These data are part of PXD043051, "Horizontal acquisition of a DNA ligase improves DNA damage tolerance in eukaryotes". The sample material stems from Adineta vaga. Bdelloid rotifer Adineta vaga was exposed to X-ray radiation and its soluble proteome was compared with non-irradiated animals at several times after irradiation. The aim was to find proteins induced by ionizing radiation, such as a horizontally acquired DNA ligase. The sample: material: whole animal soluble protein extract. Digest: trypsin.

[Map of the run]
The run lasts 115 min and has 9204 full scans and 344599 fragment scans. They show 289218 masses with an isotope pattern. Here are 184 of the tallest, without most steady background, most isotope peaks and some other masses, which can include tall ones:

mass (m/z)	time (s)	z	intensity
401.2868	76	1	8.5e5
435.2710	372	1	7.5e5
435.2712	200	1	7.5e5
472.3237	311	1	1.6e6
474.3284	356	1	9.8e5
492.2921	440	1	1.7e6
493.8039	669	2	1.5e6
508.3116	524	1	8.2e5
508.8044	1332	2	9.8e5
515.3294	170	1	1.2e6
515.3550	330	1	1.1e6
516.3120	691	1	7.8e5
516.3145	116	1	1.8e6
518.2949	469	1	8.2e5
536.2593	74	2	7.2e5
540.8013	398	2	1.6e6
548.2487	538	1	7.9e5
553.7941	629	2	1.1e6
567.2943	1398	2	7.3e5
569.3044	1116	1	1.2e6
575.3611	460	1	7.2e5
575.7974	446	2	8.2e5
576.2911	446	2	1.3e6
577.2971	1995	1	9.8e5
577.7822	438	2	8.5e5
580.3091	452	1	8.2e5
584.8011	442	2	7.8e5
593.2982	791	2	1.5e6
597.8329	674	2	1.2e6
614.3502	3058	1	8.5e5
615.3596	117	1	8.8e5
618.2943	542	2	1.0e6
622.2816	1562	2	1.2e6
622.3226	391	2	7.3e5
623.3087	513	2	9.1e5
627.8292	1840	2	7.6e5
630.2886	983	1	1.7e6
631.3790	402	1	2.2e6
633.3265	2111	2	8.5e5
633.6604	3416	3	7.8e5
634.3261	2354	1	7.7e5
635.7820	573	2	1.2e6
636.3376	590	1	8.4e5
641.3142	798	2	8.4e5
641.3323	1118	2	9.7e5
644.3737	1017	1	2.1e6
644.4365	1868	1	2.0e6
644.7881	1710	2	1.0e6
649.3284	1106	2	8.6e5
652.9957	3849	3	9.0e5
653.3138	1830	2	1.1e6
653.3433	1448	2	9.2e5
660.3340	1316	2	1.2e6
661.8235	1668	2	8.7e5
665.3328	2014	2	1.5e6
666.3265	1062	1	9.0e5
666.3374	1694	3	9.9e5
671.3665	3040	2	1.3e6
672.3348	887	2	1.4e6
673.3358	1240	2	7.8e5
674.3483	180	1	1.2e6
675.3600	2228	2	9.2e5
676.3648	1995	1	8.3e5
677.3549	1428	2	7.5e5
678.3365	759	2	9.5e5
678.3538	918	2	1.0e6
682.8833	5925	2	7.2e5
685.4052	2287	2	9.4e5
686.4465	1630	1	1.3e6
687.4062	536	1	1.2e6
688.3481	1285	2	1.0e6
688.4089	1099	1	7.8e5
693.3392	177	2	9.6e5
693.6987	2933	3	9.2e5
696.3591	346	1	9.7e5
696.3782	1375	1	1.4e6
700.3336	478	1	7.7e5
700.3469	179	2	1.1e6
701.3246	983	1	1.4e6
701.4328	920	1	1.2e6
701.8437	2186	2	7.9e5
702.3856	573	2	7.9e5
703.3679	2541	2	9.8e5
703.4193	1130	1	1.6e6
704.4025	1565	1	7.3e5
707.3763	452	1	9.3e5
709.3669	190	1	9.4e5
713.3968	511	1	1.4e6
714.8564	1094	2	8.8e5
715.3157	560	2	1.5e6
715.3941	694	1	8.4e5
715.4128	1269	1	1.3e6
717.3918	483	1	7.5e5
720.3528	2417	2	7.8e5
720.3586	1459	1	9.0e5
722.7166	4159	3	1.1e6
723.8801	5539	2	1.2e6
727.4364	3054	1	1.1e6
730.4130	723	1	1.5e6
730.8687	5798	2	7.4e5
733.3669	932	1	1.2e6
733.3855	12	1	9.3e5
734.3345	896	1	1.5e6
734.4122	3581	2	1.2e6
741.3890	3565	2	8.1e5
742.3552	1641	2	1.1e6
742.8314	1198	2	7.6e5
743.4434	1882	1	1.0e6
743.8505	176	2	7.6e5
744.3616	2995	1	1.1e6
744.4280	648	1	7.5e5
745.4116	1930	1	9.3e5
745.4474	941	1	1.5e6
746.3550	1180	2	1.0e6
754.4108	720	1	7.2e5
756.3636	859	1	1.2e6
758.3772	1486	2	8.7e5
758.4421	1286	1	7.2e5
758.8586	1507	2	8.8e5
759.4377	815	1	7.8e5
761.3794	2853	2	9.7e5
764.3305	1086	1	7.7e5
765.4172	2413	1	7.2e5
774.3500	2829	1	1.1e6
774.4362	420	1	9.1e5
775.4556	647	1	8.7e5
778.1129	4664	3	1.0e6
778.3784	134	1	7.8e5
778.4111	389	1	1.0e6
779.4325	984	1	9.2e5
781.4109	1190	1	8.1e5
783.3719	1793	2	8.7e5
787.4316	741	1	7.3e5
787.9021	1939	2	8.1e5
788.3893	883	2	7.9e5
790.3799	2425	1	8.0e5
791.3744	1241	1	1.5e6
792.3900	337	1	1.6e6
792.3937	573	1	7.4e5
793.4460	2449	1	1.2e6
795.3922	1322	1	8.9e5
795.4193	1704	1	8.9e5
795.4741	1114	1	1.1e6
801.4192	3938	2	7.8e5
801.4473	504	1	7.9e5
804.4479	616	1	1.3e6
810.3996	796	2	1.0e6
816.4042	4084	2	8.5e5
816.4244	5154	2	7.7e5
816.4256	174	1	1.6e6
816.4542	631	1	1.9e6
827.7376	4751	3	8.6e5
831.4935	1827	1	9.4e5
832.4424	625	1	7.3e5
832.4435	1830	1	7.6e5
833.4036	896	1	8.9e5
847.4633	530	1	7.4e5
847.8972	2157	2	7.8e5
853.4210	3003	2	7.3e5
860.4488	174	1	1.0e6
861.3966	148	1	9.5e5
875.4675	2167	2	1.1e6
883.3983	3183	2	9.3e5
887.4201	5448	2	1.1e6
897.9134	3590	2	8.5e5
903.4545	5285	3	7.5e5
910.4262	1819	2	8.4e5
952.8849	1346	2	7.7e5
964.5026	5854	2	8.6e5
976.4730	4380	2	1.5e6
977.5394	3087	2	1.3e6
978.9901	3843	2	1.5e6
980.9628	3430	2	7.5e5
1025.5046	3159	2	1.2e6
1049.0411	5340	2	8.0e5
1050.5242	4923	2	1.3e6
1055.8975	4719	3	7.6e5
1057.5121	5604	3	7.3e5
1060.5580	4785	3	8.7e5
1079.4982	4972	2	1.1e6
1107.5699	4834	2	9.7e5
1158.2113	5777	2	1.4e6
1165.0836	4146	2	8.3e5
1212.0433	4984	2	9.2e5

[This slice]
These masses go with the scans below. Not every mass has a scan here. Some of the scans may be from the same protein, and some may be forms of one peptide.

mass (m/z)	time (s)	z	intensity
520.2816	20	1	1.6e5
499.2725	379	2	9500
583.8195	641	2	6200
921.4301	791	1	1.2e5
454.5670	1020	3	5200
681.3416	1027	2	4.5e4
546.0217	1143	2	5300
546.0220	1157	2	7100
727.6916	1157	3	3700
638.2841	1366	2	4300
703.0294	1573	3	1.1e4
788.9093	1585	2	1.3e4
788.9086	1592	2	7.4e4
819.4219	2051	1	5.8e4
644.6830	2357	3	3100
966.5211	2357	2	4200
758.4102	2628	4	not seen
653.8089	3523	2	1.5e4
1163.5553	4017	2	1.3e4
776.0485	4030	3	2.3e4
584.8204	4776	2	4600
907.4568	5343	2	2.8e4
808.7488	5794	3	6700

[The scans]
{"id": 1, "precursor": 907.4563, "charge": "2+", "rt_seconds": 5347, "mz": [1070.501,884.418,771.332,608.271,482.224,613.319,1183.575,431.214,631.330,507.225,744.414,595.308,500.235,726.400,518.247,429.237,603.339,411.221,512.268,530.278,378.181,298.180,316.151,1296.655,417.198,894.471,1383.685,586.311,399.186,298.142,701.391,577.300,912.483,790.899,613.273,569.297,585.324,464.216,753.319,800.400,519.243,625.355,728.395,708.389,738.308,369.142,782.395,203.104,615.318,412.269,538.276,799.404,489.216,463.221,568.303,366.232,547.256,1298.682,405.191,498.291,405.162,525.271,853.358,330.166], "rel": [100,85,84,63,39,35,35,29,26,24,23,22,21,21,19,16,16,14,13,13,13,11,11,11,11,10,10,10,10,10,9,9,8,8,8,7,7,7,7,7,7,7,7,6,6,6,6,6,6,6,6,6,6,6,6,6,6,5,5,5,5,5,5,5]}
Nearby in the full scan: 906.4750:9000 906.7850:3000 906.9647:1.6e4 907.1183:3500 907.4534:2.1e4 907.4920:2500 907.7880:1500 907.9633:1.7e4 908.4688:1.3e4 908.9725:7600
Ions assigned: 203.104 [b2]; 298.142 [int IDS-H2O]; 298.180 [b3-H2O]; 316.151 [int IDS]; 330.166 [int TID]; 378.181 [y3]; 417.198 [int TIDS]; 429.237 [int IDSL]; 431.214 [b4]; 489.216 [y4-H2O]; 500.235 [b5-H2O]; 507.225 [y4]; 518.247 [b5]; 603.339 [a6]; 608.271 [y5]; 613.319 [b6-H2O]; 631.330 [b6]; 726.400 [b7-H2O]; 744.414 [b7]; 753.319 [y6-H2O]; 771.332 [y6]; 884.418 [y7]; 912.483 [b8-H2O]; 1070.501 [y8]; 1183.575 [y9]; 1296.655 [y10]; 1383.685 [y11]
Call: TTIDSLLWLYTEC[Carbamidomethyl]AK, probability 99%
From: COMM domain-containing protein (JYZ213_LOCUS26394, A0A814VST3, Adineta steineri)

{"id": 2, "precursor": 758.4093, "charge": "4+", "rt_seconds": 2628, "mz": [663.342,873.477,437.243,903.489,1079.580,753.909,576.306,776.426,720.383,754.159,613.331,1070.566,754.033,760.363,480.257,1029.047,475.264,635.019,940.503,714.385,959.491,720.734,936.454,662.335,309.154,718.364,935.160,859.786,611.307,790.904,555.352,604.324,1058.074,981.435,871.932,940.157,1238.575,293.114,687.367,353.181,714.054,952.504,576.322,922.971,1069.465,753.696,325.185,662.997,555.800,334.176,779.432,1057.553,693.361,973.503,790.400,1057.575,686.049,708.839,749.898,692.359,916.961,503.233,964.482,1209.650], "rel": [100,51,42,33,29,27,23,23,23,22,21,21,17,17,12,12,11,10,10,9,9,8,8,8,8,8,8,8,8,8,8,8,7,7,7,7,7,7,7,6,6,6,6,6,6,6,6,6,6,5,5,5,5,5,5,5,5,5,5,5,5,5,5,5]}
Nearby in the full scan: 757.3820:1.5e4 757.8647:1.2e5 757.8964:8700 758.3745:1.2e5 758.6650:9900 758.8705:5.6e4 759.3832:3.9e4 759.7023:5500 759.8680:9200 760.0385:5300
Ions assigned: 437.243 [y8^2]; 475.264 [y4]; 555.800 [y11-H2O^2]; 576.306 [y5]; 604.324 [y12-H2O^2]; 613.331 [y12^2]; 635.019 [b17^3]; 663.342 [y6]; 753.909 [precursor-H2O^4]; 754.159 [precursor-NH3^4]; 776.426 [y7]; 779.432 [b8-NH3]; 873.477 [y8]; 903.489 [b16^2]; 940.157 [y26^3]; 1029.047 [b19^2]; 1070.566 [b20-H2O^2]; 1079.580 [b20^2]
Call: VLLEVQGGKHELHHVEPPGTPLSTT[Formyl]QAK, probability 25%; VLLEVQGGKHELHHVEPPGTPLST[Formyl]TQAK, probability 10%
The site of the modification is ambiguous.
From: Uncharacterized protein (XAT740_LOCUS13765, A0A814HLP8, Adineta ricciae), if the peptide is right

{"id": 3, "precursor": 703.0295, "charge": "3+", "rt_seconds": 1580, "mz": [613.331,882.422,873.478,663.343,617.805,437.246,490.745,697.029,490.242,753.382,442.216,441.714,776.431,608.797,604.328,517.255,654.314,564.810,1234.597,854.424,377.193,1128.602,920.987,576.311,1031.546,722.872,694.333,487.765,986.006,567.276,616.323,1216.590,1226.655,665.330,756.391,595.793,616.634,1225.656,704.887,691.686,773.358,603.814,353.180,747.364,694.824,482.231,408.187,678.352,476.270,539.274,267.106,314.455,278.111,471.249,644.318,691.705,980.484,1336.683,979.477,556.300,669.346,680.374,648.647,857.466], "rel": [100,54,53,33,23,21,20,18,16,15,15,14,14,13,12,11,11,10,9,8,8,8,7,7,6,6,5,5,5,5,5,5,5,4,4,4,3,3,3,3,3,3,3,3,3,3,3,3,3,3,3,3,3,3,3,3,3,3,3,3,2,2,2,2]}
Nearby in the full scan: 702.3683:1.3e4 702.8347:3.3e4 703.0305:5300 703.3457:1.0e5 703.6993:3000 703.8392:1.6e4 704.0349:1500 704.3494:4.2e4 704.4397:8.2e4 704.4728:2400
Ions assigned: 267.106 [b2]; 377.193 [b6^2]; 441.714 [b7^2]; 442.216 [b7^2+i]; 487.765 [y9^2]; 490.242 [b8^2]; 517.255 [b4]; 567.276 [b10^2]; 604.328 [y12-H2O^2]; 608.797 [b11-H2O^2]; 613.331 [y12^2]; 617.805 [b11^2]; 654.314 [b5]; 663.343 [y6]; 669.346 [y13-NH3^2]; 697.029 [precursor-H2O^3]; 722.872 [b13^2]; 753.382 [b6]; 873.478 [y8]; 882.422 [b7]; 920.987 [y17^2]; 979.477 [b8]; 980.484 [b8+i]; 1031.546 [y10]; 1128.602 [y11]; 1216.590 [b11-H2O]; 1225.656 [y12]; 1226.655 [y12+i]; 1234.597 [b11]; 1336.683 [y13-H2O]
Call: HELHHVEPPGTPLST[Formyl]TQAK, probability 40%; HELHHVEPPGTPLSTT[Formyl]QAK, probability 35%; HELHHVEPPGTPLS[Formyl]TTQAK, probability 10%
The site of the modification is ambiguous.
From: Uncharacterized protein (XAT740_LOCUS13765, A0A814HLP8, Adineta ricciae)

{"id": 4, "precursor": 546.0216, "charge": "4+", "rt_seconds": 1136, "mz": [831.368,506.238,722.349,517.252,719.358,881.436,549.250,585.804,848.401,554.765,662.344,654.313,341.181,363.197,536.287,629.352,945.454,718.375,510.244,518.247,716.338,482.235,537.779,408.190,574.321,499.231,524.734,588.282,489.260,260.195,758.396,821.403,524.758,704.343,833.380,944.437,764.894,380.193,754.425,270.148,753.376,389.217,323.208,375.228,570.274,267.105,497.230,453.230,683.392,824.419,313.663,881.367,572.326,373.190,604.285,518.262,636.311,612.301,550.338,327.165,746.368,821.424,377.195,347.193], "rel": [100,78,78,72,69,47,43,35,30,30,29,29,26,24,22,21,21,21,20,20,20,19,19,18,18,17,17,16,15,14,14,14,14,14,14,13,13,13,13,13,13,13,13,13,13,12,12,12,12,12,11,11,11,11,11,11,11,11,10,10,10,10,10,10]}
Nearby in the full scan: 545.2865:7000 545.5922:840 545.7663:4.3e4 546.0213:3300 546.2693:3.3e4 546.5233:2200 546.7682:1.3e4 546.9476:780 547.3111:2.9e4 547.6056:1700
Ions assigned: nothing assigned
Call: not identified

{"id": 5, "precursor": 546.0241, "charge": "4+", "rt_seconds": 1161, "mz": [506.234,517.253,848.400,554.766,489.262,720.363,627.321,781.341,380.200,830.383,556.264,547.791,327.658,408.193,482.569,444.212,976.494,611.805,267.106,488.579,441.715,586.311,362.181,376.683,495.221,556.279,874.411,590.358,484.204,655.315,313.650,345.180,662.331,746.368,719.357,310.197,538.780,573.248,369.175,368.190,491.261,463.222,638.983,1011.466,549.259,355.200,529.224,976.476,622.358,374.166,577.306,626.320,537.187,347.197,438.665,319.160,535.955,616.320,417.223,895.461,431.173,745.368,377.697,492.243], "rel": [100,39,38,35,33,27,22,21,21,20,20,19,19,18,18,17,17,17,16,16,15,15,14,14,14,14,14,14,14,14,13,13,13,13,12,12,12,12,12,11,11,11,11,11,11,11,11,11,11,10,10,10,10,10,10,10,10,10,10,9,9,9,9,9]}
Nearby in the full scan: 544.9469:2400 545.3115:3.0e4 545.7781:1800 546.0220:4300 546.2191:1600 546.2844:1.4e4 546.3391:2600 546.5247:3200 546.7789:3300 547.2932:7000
Ions assigned: nothing assigned
Call: no reliable match

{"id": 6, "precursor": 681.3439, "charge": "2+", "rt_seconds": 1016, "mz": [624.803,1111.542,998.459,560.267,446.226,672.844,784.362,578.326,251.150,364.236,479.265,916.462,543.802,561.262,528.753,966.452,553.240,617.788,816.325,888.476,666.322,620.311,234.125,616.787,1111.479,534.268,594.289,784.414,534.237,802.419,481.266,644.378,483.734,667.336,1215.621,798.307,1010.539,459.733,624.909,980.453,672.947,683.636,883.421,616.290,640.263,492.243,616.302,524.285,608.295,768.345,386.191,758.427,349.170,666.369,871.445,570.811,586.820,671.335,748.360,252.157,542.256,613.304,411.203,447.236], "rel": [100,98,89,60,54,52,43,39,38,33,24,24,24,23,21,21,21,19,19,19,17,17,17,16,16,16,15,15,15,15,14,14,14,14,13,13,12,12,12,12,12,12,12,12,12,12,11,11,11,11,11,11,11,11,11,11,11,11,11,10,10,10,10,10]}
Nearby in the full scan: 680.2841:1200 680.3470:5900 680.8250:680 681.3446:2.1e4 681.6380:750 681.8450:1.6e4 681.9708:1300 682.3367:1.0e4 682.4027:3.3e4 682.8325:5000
Ions assigned: 251.150 [b2]; 349.170 [y3]; 364.236 [b3]; 446.226 [y4]; 479.265 [b4]; 542.256 [y5-H2O]; 560.267 [y5]; 578.326 [b5]; 608.295 [b11^2]; 616.290 [y11-NH3^2]; 616.787 [y11-NH3^2+i]; 624.803 [y11^2]; 784.362 [y7]; 784.414 [b7-H2O]; 802.419 [b7]; 883.421 [y8]; 888.476 [a8]; 916.462 [b8]; 980.453 [y9-H2O]; 998.459 [y9]; 1111.542 [y10]
Call: IHIDVSHNPSDK, probability 99%
From: Uncharacterized protein (XAT740_LOCUS53814, A0A816DVE7, Adineta ricciae)

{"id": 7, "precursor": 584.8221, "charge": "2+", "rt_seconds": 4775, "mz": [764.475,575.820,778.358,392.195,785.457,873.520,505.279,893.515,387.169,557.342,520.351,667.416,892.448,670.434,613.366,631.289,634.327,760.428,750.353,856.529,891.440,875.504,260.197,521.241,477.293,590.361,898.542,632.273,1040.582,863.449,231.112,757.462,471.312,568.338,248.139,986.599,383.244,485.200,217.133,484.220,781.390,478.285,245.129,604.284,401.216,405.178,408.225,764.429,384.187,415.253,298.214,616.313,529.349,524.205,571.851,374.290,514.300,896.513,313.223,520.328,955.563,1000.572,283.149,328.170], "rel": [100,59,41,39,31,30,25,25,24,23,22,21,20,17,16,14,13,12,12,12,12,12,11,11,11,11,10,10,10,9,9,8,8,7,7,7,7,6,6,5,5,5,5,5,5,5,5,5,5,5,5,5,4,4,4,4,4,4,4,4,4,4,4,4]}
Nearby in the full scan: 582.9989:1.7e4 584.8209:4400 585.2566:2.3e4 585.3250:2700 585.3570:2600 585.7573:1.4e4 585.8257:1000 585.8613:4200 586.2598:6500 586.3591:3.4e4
Ions assigned: nothing assigned
Call: no reliable match

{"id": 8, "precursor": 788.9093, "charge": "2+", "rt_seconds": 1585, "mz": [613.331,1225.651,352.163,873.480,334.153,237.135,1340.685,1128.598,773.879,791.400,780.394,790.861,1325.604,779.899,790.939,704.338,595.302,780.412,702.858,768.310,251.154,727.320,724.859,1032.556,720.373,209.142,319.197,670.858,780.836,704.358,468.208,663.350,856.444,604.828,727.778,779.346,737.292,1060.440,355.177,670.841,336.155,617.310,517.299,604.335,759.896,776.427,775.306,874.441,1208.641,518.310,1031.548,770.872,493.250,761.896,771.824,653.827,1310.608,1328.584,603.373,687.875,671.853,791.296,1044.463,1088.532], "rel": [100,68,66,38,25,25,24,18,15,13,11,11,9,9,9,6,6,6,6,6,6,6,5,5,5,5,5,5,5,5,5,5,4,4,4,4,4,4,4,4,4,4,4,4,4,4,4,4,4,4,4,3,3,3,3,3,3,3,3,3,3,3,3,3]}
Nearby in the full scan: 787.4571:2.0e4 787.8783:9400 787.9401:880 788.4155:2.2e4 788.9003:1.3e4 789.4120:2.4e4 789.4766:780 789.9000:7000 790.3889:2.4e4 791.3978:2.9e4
Ions assigned: 209.142 [a2]; 237.135 [b2]; 334.153 [b3-H2O]; 352.163 [b3]; 604.335 [y12-H2O^2]; 613.331 [y12^2]; 670.841 [y13^2]; 704.338 [b7]; 720.373 [y14^2]; 776.427 [y7]; 779.899 [precursor-H2O^2]; 780.394 [precursor-NH3^2]; 856.444 [y8-NH3]; 873.480 [y8]; 1031.548 [y10]; 1128.598 [y11]; 1208.641 [y12-NH3]; 1225.651 [y12]; 1340.685 [y13]
Call: HVDPPGTPLS[Formyl]TTQAK, probability 30%; HVDPPGTPLSTT[Formyl]QAK, probability 30%; HVDPPGTPLST[Formyl]TQAK, probability 25%
The site of the modification is ambiguous.
From: Uncharacterized protein (XAT740_LOCUS13765, A0A814HLP8, Adineta ricciae)

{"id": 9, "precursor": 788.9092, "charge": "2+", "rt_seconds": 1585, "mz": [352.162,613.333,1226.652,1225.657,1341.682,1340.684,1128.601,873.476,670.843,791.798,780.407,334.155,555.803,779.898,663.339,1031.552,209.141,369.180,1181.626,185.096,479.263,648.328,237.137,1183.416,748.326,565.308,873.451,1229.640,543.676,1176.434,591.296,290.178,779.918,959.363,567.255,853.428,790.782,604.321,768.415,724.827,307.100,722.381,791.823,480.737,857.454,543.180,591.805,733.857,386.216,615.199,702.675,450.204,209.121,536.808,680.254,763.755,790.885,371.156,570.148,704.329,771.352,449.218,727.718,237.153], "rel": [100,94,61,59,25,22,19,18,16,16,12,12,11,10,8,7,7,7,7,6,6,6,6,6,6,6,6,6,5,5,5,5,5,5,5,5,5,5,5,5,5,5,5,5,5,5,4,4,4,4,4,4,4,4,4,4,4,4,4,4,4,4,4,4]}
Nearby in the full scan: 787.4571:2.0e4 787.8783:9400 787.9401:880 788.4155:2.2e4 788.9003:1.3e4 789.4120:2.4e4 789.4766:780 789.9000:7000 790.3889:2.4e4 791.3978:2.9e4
Ions assigned: 209.141 [a2]; 237.137 [b2]; 334.155 [b3-H2O]; 352.162 [b3]; 449.218 [b4]; 555.803 [y11-H2O^2]; 604.321 [y12-H2O^2]; 613.333 [y12^2]; 663.339 [y6]; 670.843 [y13^2]; 779.898 [precursor-H2O^2]; 780.407 [precursor-NH3^2]; 873.476 [y8]; 1031.552 [y10]; 1128.601 [y11]; 1225.657 [y12]; 1226.652 [y12+i]; 1340.684 [y13]; 1341.682 [y13+i]
Call: HVDPPGTPLS[Formyl]TTQAK, probability 15%; HVDPPGTPLSTT[Formyl]QAK, probability 10%; HVDPPGTPLST[Formyl]TQAK, probability 10%
The site of the modification is ambiguous.
From: Uncharacterized protein (XAT740_LOCUS13765, A0A814HLP8, Adineta ricciae), if the peptide is right

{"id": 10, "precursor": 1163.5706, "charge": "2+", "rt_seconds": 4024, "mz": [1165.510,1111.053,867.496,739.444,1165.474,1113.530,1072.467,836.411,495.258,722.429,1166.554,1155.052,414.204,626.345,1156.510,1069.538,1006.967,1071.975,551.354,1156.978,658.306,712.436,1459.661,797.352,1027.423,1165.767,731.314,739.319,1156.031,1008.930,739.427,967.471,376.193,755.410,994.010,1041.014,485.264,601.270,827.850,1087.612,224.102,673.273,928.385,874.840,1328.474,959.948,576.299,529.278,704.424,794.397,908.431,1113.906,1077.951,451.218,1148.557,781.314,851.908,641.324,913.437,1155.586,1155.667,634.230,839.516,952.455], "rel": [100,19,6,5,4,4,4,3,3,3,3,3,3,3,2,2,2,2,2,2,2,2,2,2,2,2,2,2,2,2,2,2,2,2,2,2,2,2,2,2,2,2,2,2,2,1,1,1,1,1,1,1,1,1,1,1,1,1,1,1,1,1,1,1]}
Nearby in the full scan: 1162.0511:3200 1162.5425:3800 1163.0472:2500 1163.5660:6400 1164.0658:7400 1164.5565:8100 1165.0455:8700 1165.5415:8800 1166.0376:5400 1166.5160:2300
Ions assigned: 414.204 [b5]; 495.258 [b6-H2O]; 529.278 [y5]; 626.345 [b7]; 658.306 [y6]; 673.273 [y11-NH3^2]; 739.427 [b8]; 867.496 [b9]; 967.471 [b18-H2O^2]; 1041.014 [b19^2]; 1069.538 [y19^2]; 1155.052 [precursor-NH3^2]; 1459.661 [y12]
Call: TSGPAVLIQPSMYWHEGPEAR, probability 90%
From: Right handed beta helix domain-containing protein (EDS130_LOCUS40395, A0A814WPG5, Adineta ricciae)

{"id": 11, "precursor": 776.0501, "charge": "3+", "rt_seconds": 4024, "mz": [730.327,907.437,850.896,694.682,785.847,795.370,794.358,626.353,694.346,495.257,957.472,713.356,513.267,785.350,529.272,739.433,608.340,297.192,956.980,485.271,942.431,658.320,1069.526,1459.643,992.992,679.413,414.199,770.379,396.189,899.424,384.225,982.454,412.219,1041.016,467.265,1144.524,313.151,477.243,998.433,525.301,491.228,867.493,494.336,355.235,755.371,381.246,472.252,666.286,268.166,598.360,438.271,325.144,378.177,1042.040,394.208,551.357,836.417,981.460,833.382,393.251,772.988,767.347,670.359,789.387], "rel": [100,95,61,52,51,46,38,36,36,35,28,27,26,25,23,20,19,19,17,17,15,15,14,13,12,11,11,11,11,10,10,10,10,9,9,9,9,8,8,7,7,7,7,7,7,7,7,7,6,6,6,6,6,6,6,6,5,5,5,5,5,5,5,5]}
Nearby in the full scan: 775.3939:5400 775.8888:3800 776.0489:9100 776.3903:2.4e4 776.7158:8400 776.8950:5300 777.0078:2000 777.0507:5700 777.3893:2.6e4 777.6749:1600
The same neutral mass as scan 10, at another charge and at about the same time. Recurring here: that scan's b5, b7, b8, b9, y5, y6, y12 and y19^2.
Ions assigned: 268.166 [int PAV]; 313.151 [int QPS]; 325.144 [b4-H2O]; 355.235 [int LIQ]; 396.189 [b5-H2O]; 414.199 [b5]; 472.252 [y4]; 485.271 [a6]; 491.228 [y8^2]; 494.336 [int PAVLI]; 495.257 [b6-H2O]; 513.267 [b6]; 529.272 [y5]; 598.360 [a7]; 608.340 [b7-H2O]; 626.353 [b7]; 658.320 [y6]; 694.346 [y18^3]; 694.682 [y18^3+i]; 713.356 [y19^3]; 730.327 [y12^2]; 739.433 [b8]; 770.379 [precursor-NH3^3]; 785.350 [y13-H2O^2]; 785.847 [y13-NH3^2]; 794.358 [y13^2]; 795.370 [y7]; 850.896 [y14^2]; 867.493 [b9]; 899.424 [b16^2]; 907.437 [y15^2]; 956.980 [y16^2]; 981.460 [y8]; 1041.016 [y18^2]; 1069.526 [y19^2]; 1144.524 [y9]; 1459.643 [y12]
Call: TSGPAVLIQPSMYWHEGPEAR, probability 99%
From: Right handed beta helix domain-containing protein (EDS130_LOCUS40395, A0A814WPG5, Adineta ricciae)

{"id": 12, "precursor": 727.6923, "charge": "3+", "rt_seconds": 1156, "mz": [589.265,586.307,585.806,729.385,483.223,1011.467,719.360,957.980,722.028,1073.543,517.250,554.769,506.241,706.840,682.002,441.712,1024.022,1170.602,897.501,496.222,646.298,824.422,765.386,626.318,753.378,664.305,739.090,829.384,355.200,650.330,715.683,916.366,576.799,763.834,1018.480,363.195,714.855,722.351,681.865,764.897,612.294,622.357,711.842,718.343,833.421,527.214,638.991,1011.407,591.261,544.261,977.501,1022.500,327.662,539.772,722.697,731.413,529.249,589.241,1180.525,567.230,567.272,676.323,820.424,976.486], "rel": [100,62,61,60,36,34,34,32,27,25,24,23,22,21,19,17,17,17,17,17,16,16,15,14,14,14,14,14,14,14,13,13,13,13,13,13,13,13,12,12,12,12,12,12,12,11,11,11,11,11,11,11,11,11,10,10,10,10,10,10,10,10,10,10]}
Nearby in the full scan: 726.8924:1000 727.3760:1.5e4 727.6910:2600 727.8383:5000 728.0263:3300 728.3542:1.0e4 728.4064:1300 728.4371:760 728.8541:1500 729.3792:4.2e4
Ions assigned: nothing assigned
Call: unassigned

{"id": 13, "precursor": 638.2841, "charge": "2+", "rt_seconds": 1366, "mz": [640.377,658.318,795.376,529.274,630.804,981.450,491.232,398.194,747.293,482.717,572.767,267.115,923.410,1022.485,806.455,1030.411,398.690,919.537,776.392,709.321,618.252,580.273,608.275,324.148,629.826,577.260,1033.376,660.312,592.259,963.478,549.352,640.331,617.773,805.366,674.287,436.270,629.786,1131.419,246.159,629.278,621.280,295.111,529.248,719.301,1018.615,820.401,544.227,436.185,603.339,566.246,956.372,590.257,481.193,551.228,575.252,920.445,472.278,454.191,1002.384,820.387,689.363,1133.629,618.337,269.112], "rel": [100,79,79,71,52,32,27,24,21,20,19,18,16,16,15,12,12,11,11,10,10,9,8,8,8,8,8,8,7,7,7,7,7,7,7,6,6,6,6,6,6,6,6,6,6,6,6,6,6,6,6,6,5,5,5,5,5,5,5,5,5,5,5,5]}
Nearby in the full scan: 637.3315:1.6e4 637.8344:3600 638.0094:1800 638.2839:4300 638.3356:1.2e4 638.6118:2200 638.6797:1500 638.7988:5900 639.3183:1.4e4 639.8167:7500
Relative to scan 11, the neutral mass is about 1050.57 Da lighter. Shared peaks include scan 11's y5, y6, y7, y8 and y8^2.
Ions assigned: 246.159 [y2]; 267.115 [a2]; 295.111 [b2]; 324.148 [int WH]; 398.194 [y7^2]; 481.193 [b3]; 482.717 [y8-NH3^2]; 491.232 [y8^2]; 529.274 [y5]; 551.228 [b9^2]; 572.767 [y9^2]; 590.257 [a4]; 618.252 [b4]; 629.278 [precursor-H2O^2]; 658.318 [y6]; 719.301 [a5]; 747.293 [b5]; 795.376 [y7]; 981.450 [y8]; 1030.411 [b8]
Call: MYWHEGPEAR, probability 99%
From: Right handed beta helix domain-containing protein (EDS130_LOCUS40395, A0A814WPG5, Adineta ricciae)

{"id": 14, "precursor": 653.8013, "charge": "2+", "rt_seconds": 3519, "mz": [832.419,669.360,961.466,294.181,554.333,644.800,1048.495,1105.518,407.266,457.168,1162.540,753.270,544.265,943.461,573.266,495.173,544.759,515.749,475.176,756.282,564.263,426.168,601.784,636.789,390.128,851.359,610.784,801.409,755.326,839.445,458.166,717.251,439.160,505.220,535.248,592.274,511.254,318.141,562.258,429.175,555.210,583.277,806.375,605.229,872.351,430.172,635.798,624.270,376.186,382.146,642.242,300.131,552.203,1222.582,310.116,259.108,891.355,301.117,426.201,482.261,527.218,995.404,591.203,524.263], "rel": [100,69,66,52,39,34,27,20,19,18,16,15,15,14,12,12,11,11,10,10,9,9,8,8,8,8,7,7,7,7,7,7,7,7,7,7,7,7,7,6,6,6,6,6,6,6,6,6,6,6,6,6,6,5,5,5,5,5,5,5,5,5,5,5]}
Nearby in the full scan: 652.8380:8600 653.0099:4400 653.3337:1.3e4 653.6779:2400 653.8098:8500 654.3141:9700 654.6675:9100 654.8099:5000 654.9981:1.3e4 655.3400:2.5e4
Ions assigned: 259.108 [b4]; 294.181 [y2]; 376.186 [int DFI]; 407.266 [y3]; 426.168 [int YDF]; 457.168 [b6-H2O]; 475.176 [b6]; 495.173 [int SEYD]; 515.749 [y8-H2O^2]; 544.265 [y9-H2O^2]; 554.333 [y4]; 555.210 [int EYDF]; 573.266 [y10-NH3^2]; 644.800 [precursor-H2O^2]; 669.360 [y5]; 753.270 [b8]; 832.419 [y6]; 943.461 [y7-H2O]; 961.466 [y7]; 995.404 [b10-H2O]; 1048.495 [y8]; 1105.518 [y9]; 1162.540 [y10]
Call: SGGGSEYDFIFK, probability 99%
From: Uncharacterized protein (XAT740_LOCUS13765, A0A814HLP8, Adineta ricciae)

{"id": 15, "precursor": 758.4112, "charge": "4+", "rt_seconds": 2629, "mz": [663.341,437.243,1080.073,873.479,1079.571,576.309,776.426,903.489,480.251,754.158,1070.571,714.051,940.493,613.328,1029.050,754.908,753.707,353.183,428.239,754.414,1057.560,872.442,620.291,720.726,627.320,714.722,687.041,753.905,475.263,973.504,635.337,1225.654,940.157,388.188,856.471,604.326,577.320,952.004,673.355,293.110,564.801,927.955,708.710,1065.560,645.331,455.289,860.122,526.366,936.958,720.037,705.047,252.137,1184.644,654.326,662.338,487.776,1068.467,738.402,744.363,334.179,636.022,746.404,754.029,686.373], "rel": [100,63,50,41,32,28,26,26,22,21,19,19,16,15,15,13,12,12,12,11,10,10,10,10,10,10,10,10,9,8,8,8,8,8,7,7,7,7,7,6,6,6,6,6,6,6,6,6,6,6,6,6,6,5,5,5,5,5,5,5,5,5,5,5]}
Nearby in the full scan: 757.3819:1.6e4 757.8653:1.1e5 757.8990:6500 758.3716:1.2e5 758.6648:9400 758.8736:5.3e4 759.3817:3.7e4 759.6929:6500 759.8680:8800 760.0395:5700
Ions assigned: 252.137 [int PPG]; 353.183 [int PPGT]; 428.239 [y8-H2O^2]; 437.243 [y8^2]; 455.289 [b4]; 475.263 [y4]; 564.801 [y11^2]; 576.309 [y5]; 604.326 [y12-H2O^2]; 613.328 [y12^2]; 645.331 [y6-H2O]; 663.341 [y6]; 686.373 [b19^3]; 753.905 [precursor-H2O^4]; 754.158 [precursor-NH3^4]; 754.414 [precursor-NH3^4+i]; 776.426 [y7]; 873.479 [y8]; 903.489 [b16^2]; 940.157 [y26^3]; 940.493 [y26^3+i]; 952.004 [b17^2]; 1029.050 [b19^2]; 1070.571 [b20-H2O^2]; 1079.571 [b20^2]; 1080.073 [b20^2+i]; 1184.644 [b22^2]; 1225.654 [y12]
Call: VLLEVQGGKHELHHVEPPGTPLSTT[Formyl]QAK, probability 25%; VLLEVQGGKHELHHVEPPGTPLST[Formyl]TQAK, probability 10%
The site of the modification is ambiguous.
From: Uncharacterized protein (XAT740_LOCUS13765, A0A814HLP8, Adineta ricciae), if the peptide is right

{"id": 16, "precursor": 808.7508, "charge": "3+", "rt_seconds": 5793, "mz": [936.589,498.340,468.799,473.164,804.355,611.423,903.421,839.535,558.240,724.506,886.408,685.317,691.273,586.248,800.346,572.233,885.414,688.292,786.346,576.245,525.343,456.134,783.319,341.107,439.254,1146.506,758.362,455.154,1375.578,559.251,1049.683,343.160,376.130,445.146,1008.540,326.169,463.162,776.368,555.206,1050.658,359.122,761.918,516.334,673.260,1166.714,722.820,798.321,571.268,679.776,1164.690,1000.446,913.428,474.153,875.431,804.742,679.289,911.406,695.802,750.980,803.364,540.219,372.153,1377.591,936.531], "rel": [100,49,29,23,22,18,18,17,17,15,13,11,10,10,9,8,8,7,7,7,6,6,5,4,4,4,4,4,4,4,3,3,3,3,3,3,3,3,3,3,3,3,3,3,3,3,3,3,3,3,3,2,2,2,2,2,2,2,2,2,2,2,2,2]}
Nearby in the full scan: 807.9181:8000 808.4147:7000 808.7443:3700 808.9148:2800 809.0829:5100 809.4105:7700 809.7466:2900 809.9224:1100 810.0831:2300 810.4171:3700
Ions assigned: nothing assigned
Call: unidentified

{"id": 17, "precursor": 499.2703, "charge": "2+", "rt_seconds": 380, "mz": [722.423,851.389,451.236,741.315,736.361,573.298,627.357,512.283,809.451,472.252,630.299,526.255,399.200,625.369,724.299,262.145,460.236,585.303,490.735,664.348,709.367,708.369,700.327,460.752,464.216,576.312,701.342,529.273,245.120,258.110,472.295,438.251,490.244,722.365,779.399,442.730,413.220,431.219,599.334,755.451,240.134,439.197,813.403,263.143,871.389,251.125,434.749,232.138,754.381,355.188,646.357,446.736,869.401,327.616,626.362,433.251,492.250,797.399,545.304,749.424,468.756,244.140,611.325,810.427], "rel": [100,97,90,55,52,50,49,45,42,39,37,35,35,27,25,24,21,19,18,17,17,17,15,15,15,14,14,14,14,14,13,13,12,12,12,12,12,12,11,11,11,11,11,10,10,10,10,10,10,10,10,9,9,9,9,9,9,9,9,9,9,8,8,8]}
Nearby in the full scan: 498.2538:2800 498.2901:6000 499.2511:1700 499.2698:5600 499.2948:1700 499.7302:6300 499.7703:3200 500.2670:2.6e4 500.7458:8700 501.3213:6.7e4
Ions assigned: 258.110 [b3-H2O]; 262.145 [y2]; 399.200 [y3]; 512.283 [y4]; 576.312 [int PIIHD]; 599.334 [b6]; 625.369 [y5]; 722.423 [y6]; 809.451 [y7]
Call: TSSPIIHDK, probability 99%
From: Uncharacterized protein (XAT740_LOCUS53814, A0A816DVE7, Adineta ricciae)

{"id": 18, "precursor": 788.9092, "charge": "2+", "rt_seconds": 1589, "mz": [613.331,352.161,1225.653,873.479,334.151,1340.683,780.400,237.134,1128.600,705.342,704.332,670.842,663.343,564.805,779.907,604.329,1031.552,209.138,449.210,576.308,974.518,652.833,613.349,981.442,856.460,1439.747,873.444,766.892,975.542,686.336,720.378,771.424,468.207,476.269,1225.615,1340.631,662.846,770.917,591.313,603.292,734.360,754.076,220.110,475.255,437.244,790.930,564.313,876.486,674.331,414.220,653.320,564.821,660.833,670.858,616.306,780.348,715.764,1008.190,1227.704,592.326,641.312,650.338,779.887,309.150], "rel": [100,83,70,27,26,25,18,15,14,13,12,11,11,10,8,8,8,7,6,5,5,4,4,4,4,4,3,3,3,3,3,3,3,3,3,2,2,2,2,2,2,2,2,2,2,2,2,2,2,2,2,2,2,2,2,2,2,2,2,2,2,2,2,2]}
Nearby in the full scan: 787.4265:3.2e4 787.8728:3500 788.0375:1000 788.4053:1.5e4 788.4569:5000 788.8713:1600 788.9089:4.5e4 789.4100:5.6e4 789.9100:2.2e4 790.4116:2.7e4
Ions assigned: 209.138 [a2]; 237.134 [b2]; 334.151 [b3-H2O]; 352.161 [b3]; 437.244 [y8^2]; 449.210 [b4]; 475.255 [y4]; 564.805 [y11^2]; 576.308 [y5]; 603.292 [b6]; 604.329 [y12-H2O^2]; 613.331 [y12^2]; 616.306 [b12^2]; 663.343 [y6]; 670.842 [y13^2]; 686.336 [b7-H2O]; 704.332 [b7]; 720.378 [y14^2]; 779.887 [precursor-H2O^2]; 780.400 [precursor-NH3^2]; 856.460 [y8-NH3]; 873.479 [y8]; 974.518 [y9]; 1031.552 [y10]; 1128.600 [y11]; 1225.653 [y12]; 1340.683 [y13]; 1439.747 [y14]
Call: HVDPPGTPLSTT[Formyl]QAK, probability 85%
From: Uncharacterized protein (XAT740_LOCUS13765, A0A814HLP8, Adineta ricciae)

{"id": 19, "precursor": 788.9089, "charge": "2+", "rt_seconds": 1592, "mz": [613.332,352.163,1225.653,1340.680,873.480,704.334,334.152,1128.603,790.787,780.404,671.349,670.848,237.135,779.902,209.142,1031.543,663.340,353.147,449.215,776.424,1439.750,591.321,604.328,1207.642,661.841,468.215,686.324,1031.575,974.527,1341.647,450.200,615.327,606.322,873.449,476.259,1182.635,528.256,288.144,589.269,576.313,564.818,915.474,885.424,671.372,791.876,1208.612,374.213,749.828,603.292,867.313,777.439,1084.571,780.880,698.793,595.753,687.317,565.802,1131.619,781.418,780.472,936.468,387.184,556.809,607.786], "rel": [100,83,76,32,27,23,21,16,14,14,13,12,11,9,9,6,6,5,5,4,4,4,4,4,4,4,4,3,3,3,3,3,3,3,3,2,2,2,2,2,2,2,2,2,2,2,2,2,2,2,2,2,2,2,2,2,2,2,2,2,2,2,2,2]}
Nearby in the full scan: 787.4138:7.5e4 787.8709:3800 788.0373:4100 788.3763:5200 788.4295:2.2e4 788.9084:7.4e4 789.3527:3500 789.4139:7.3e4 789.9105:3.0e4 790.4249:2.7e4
Ions assigned: 209.142 [a2]; 237.135 [b2]; 334.152 [b3-H2O]; 352.163 [b3]; 449.215 [b4]; 528.256 [b5-H2O]; 576.313 [y5]; 603.292 [b6]; 604.328 [y12-H2O^2]; 613.332 [y12^2]; 661.841 [y13-H2O^2]; 663.340 [y6]; 670.848 [y13^2]; 671.349 [y13^2+i]; 686.324 [b7-H2O]; 704.334 [b7]; 776.424 [y7]; 779.902 [precursor-H2O^2]; 780.404 [precursor-NH3^2]; 873.480 [y8]; 974.527 [y9]; 1031.543 [y10]; 1084.571 [b11-H2O]; 1128.603 [y11]; 1207.642 [y12-H2O]; 1208.612 [y12-NH3]; 1225.653 [y12]; 1340.680 [y13]; 1341.647 [b13-H2O]; 1439.750 [y14]
Call: HVDPPGTPLSTT[Formyl]QAK, probability 40%; HVDPPGTPLST[Formyl]TQAK, probability 35%; HVDPPGTPLS[Formyl]TTQAK, probability 10%
The site of the modification is ambiguous.
From: Uncharacterized protein (XAT740_LOCUS13765, A0A814HLP8, Adineta ricciae)

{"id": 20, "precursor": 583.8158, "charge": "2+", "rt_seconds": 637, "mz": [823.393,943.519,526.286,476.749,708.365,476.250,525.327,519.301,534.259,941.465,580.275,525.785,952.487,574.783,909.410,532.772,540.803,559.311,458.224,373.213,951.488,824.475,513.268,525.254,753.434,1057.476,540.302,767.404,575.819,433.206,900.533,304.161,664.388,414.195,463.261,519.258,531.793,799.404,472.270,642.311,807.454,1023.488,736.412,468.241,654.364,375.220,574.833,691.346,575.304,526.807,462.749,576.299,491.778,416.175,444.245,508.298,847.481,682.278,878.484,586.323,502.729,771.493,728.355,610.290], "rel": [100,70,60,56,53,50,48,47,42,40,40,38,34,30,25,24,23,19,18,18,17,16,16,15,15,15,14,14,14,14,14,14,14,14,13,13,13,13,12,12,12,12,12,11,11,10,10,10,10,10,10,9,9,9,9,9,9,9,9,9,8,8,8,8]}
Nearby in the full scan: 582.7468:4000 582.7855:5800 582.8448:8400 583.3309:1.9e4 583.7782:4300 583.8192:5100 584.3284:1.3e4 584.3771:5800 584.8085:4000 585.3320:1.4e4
Ions assigned: 414.195 [b5]; 491.778 [y9^2]; 508.298 [y4-NH3]; 513.268 [b6]; 525.327 [y4]; 531.793 [y10-NH3^2]; 540.302 [y10^2]; 575.304 [precursor-NH3^2]; 642.311 [b7]; 654.364 [y5]; 736.412 [y6-NH3]; 753.434 [y6]; 807.454 [y7-NH3]; 824.475 [y7]; 878.484 [y8-NH3]
Call: SPSAAVEPPRR, probability 99%
From: Uncharacterized protein (XAT740_LOCUS53814, A0A816DVE7, Adineta ricciae)

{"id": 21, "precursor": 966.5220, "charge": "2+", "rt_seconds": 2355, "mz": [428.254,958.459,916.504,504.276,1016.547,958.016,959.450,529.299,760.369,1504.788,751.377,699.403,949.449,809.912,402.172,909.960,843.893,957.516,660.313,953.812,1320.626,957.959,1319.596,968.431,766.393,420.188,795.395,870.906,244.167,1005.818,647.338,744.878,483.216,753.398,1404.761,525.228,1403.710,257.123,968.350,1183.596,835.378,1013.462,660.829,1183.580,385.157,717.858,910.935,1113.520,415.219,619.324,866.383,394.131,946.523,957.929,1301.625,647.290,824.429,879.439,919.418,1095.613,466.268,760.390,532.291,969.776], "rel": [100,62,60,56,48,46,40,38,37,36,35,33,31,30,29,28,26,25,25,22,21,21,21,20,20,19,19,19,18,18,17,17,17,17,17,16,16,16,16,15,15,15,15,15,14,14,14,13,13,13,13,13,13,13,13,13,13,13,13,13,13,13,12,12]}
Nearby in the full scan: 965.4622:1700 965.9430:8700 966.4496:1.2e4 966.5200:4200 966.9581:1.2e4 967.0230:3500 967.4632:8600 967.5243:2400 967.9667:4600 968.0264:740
Ions assigned: 244.167 [y2]; 402.172 [b3-H2O]; 420.188 [b3]; 428.254 [y4]; 529.299 [y5]; 699.403 [y7]; 760.390 [b6]; 916.504 [b7]; 957.516 [precursor-H2O^2]; 958.016 [precursor-NH3^2]; 1016.547 [y10]; 1504.788 [b13]
Call: YQQQVLRPGYGLTPSPK, probability 90%
From: Uncharacterized protein (XAT740_LOCUS53814, A0A816DVE7, Adineta ricciae)

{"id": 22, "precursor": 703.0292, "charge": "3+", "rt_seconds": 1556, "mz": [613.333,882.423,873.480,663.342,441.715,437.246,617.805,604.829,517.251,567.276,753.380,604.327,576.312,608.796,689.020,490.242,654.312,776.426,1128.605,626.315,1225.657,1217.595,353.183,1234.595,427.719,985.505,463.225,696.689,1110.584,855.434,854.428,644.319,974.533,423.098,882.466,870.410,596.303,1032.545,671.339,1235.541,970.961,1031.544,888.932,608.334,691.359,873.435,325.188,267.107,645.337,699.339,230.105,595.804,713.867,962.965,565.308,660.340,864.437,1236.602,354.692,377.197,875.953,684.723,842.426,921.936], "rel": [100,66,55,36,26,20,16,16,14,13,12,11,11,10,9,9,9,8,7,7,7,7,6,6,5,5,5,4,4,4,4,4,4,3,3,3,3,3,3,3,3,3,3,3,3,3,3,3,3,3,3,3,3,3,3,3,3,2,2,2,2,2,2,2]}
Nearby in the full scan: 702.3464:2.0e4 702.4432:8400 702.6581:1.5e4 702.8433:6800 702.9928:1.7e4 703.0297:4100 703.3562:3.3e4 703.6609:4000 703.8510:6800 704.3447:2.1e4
Ions assigned: 267.107 [b2]; 353.183 [int PPGT]; 377.197 [b6^2]; 437.246 [y8^2]; 441.715 [b7^2]; 490.242 [b8^2]; 517.251 [b4]; 567.276 [b10^2]; 604.327 [y12-H2O^2]; 608.796 [b11-H2O^2]; 613.333 [y12^2]; 617.805 [b11^2]; 626.315 [a5]; 654.312 [b5]; 663.342 [y6]; 713.867 [b13-H2O^2]; 753.380 [b6]; 776.426 [y7]; 854.428 [a7]; 855.434 [y16-H2O^2]; 864.437 [y16^2]; 873.480 [y8]; 882.423 [b7]; 974.533 [y9]; 985.505 [y18^2]; 1031.544 [y10]; 1032.545 [y10+i]; 1110.584 [y11-H2O]; 1128.605 [y11]; 1225.657 [y12]; 1234.595 [b11]
Call: HELHHVEPPGTPLS[Formyl]TTQAK, probability 35%; HELHHVEPPGTPLST[Formyl]TQAK, probability 30%; HELHHVEPPGTPLSTT[Formyl]QAK, probability 25%
The site of the modification is ambiguous.
From: Uncharacterized protein (XAT740_LOCUS13765, A0A814HLP8, Adineta ricciae)

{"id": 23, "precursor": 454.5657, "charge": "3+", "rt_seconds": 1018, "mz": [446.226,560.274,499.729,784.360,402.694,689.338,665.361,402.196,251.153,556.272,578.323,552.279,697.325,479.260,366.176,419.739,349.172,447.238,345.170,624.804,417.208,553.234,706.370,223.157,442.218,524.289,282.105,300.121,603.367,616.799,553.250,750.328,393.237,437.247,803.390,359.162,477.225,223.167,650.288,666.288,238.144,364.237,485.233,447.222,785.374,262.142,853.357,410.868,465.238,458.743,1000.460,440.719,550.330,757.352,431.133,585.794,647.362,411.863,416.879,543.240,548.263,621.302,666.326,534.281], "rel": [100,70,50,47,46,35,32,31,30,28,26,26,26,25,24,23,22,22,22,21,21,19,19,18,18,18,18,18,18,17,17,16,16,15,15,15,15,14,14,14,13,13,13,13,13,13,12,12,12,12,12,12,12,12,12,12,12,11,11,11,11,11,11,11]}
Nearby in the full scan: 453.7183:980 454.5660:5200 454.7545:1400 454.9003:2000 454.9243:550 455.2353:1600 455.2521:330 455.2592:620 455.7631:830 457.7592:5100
The same neutral mass as scan 6, at another charge and at about the same time. The peaks in common include that scan's b3, b4, b5, y3, y4, y5, y7 and y11^2.
Ions assigned: 223.157 [a2]; 251.153 [b2]; 262.142 [y2]; 300.121 [int PSD]; 349.172 [y3]; 364.237 [b3]; 366.176 [int HID]; 442.218 [y8^2]; 446.226 [y4]; 458.743 [b8^2]; 479.260 [b4]; 499.729 [y9^2]; 543.240 [y5-NH3]; 556.272 [y10^2]; 560.274 [y5]; 578.323 [b5]; 624.804 [y11^2]; 647.362 [b6-H2O]; 665.361 [b6]; 697.325 [y6]; 784.360 [y7]
Call: IHIDVSHNPSDK, probability 99%
From: Uncharacterized protein (XAT740_LOCUS53814, A0A816DVE7, Adineta ricciae)

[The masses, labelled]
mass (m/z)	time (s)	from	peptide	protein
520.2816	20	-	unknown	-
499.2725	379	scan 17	TSSPIIHDK	Uncharacterized protein (A0A816DVE7)
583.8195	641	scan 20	SPSAAVEPPRR	Uncharacterized protein (A0A816DVE7)
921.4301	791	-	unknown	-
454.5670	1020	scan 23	IHIDVSHNPSDK	Uncharacterized protein (A0A816DVE7)
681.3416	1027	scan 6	IHIDVSHNPSDK	Uncharacterized protein (A0A816DVE7)
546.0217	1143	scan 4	unknown	-
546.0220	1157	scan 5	unknown	-
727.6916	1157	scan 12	unknown	-
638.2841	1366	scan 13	MYWHEGPEAR	Right handed beta helix domain-containing protein (A0A814WPG5)
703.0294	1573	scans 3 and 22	HELHHVEPPGTPLST[Formyl]TQAK (site uncertain)	Uncharacterized protein (A0A814HLP8)
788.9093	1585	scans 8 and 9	HVDPPGTPLS[Formyl]TTQAK (site uncertain)	Uncharacterized protein (A0A814HLP8)
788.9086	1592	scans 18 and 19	HVDPPGTPLSTT[Formyl]QAK	Uncharacterized protein (A0A814HLP8)
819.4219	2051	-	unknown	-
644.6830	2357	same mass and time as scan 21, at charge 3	YQQQVLRPGYGLTPSPK	Uncharacterized protein (A0A816DVE7)
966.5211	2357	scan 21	YQQQVLRPGYGLTPSPK	Uncharacterized protein (A0A816DVE7)
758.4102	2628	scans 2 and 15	VLLEVQGGKHELHHVEPPGTPLSTT[Formyl]QAK (only a guess)	Uncharacterized protein (A0A814HLP8), if the peptide is right
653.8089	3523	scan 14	SGGGSEYDFIFK	Uncharacterized protein (A0A814HLP8)
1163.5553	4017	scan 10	TSGPAVLIQPSMYWHEGPEAR	Right handed beta helix domain-containing protein (A0A814WPG5)
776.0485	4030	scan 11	TSGPAVLIQPSMYWHEGPEAR	Right handed beta helix domain-containing protein (A0A814WPG5)
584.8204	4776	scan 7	unknown	-
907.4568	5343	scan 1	TTIDSLLWLYTEC[Carbamidomethyl]AK	COMM domain-containing protein (A0A814VST3)
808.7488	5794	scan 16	unknown	-

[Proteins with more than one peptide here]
- Scans 3, 8, 14, 18, 19 and 22: 3 peptides of Uncharacterized protein (XAT740_LOCUS13765, A0A814HLP8, Adineta ricciae). These scans cover residues 27-41, 51-69 and 188-199 of its 422 residues. Scans 2, 9 and 15 may belong here too.
- Scans 6, 17, 20, 21 and 23: 4 peptides of Uncharacterized protein (XAT740_LOCUS53814, A0A816DVE7, Adineta ricciae). These scans cover residues 81-89, 104-115, 442-452 and 503-519 of its 546 residues.
- Scans 10, 11 and 13: 2 peptides of Right handed beta helix domain-containing protein (EDS130_LOCUS40395, A0A814WPG5, Adineta ricciae). These scans cover residues 270-290 of its 378 residues.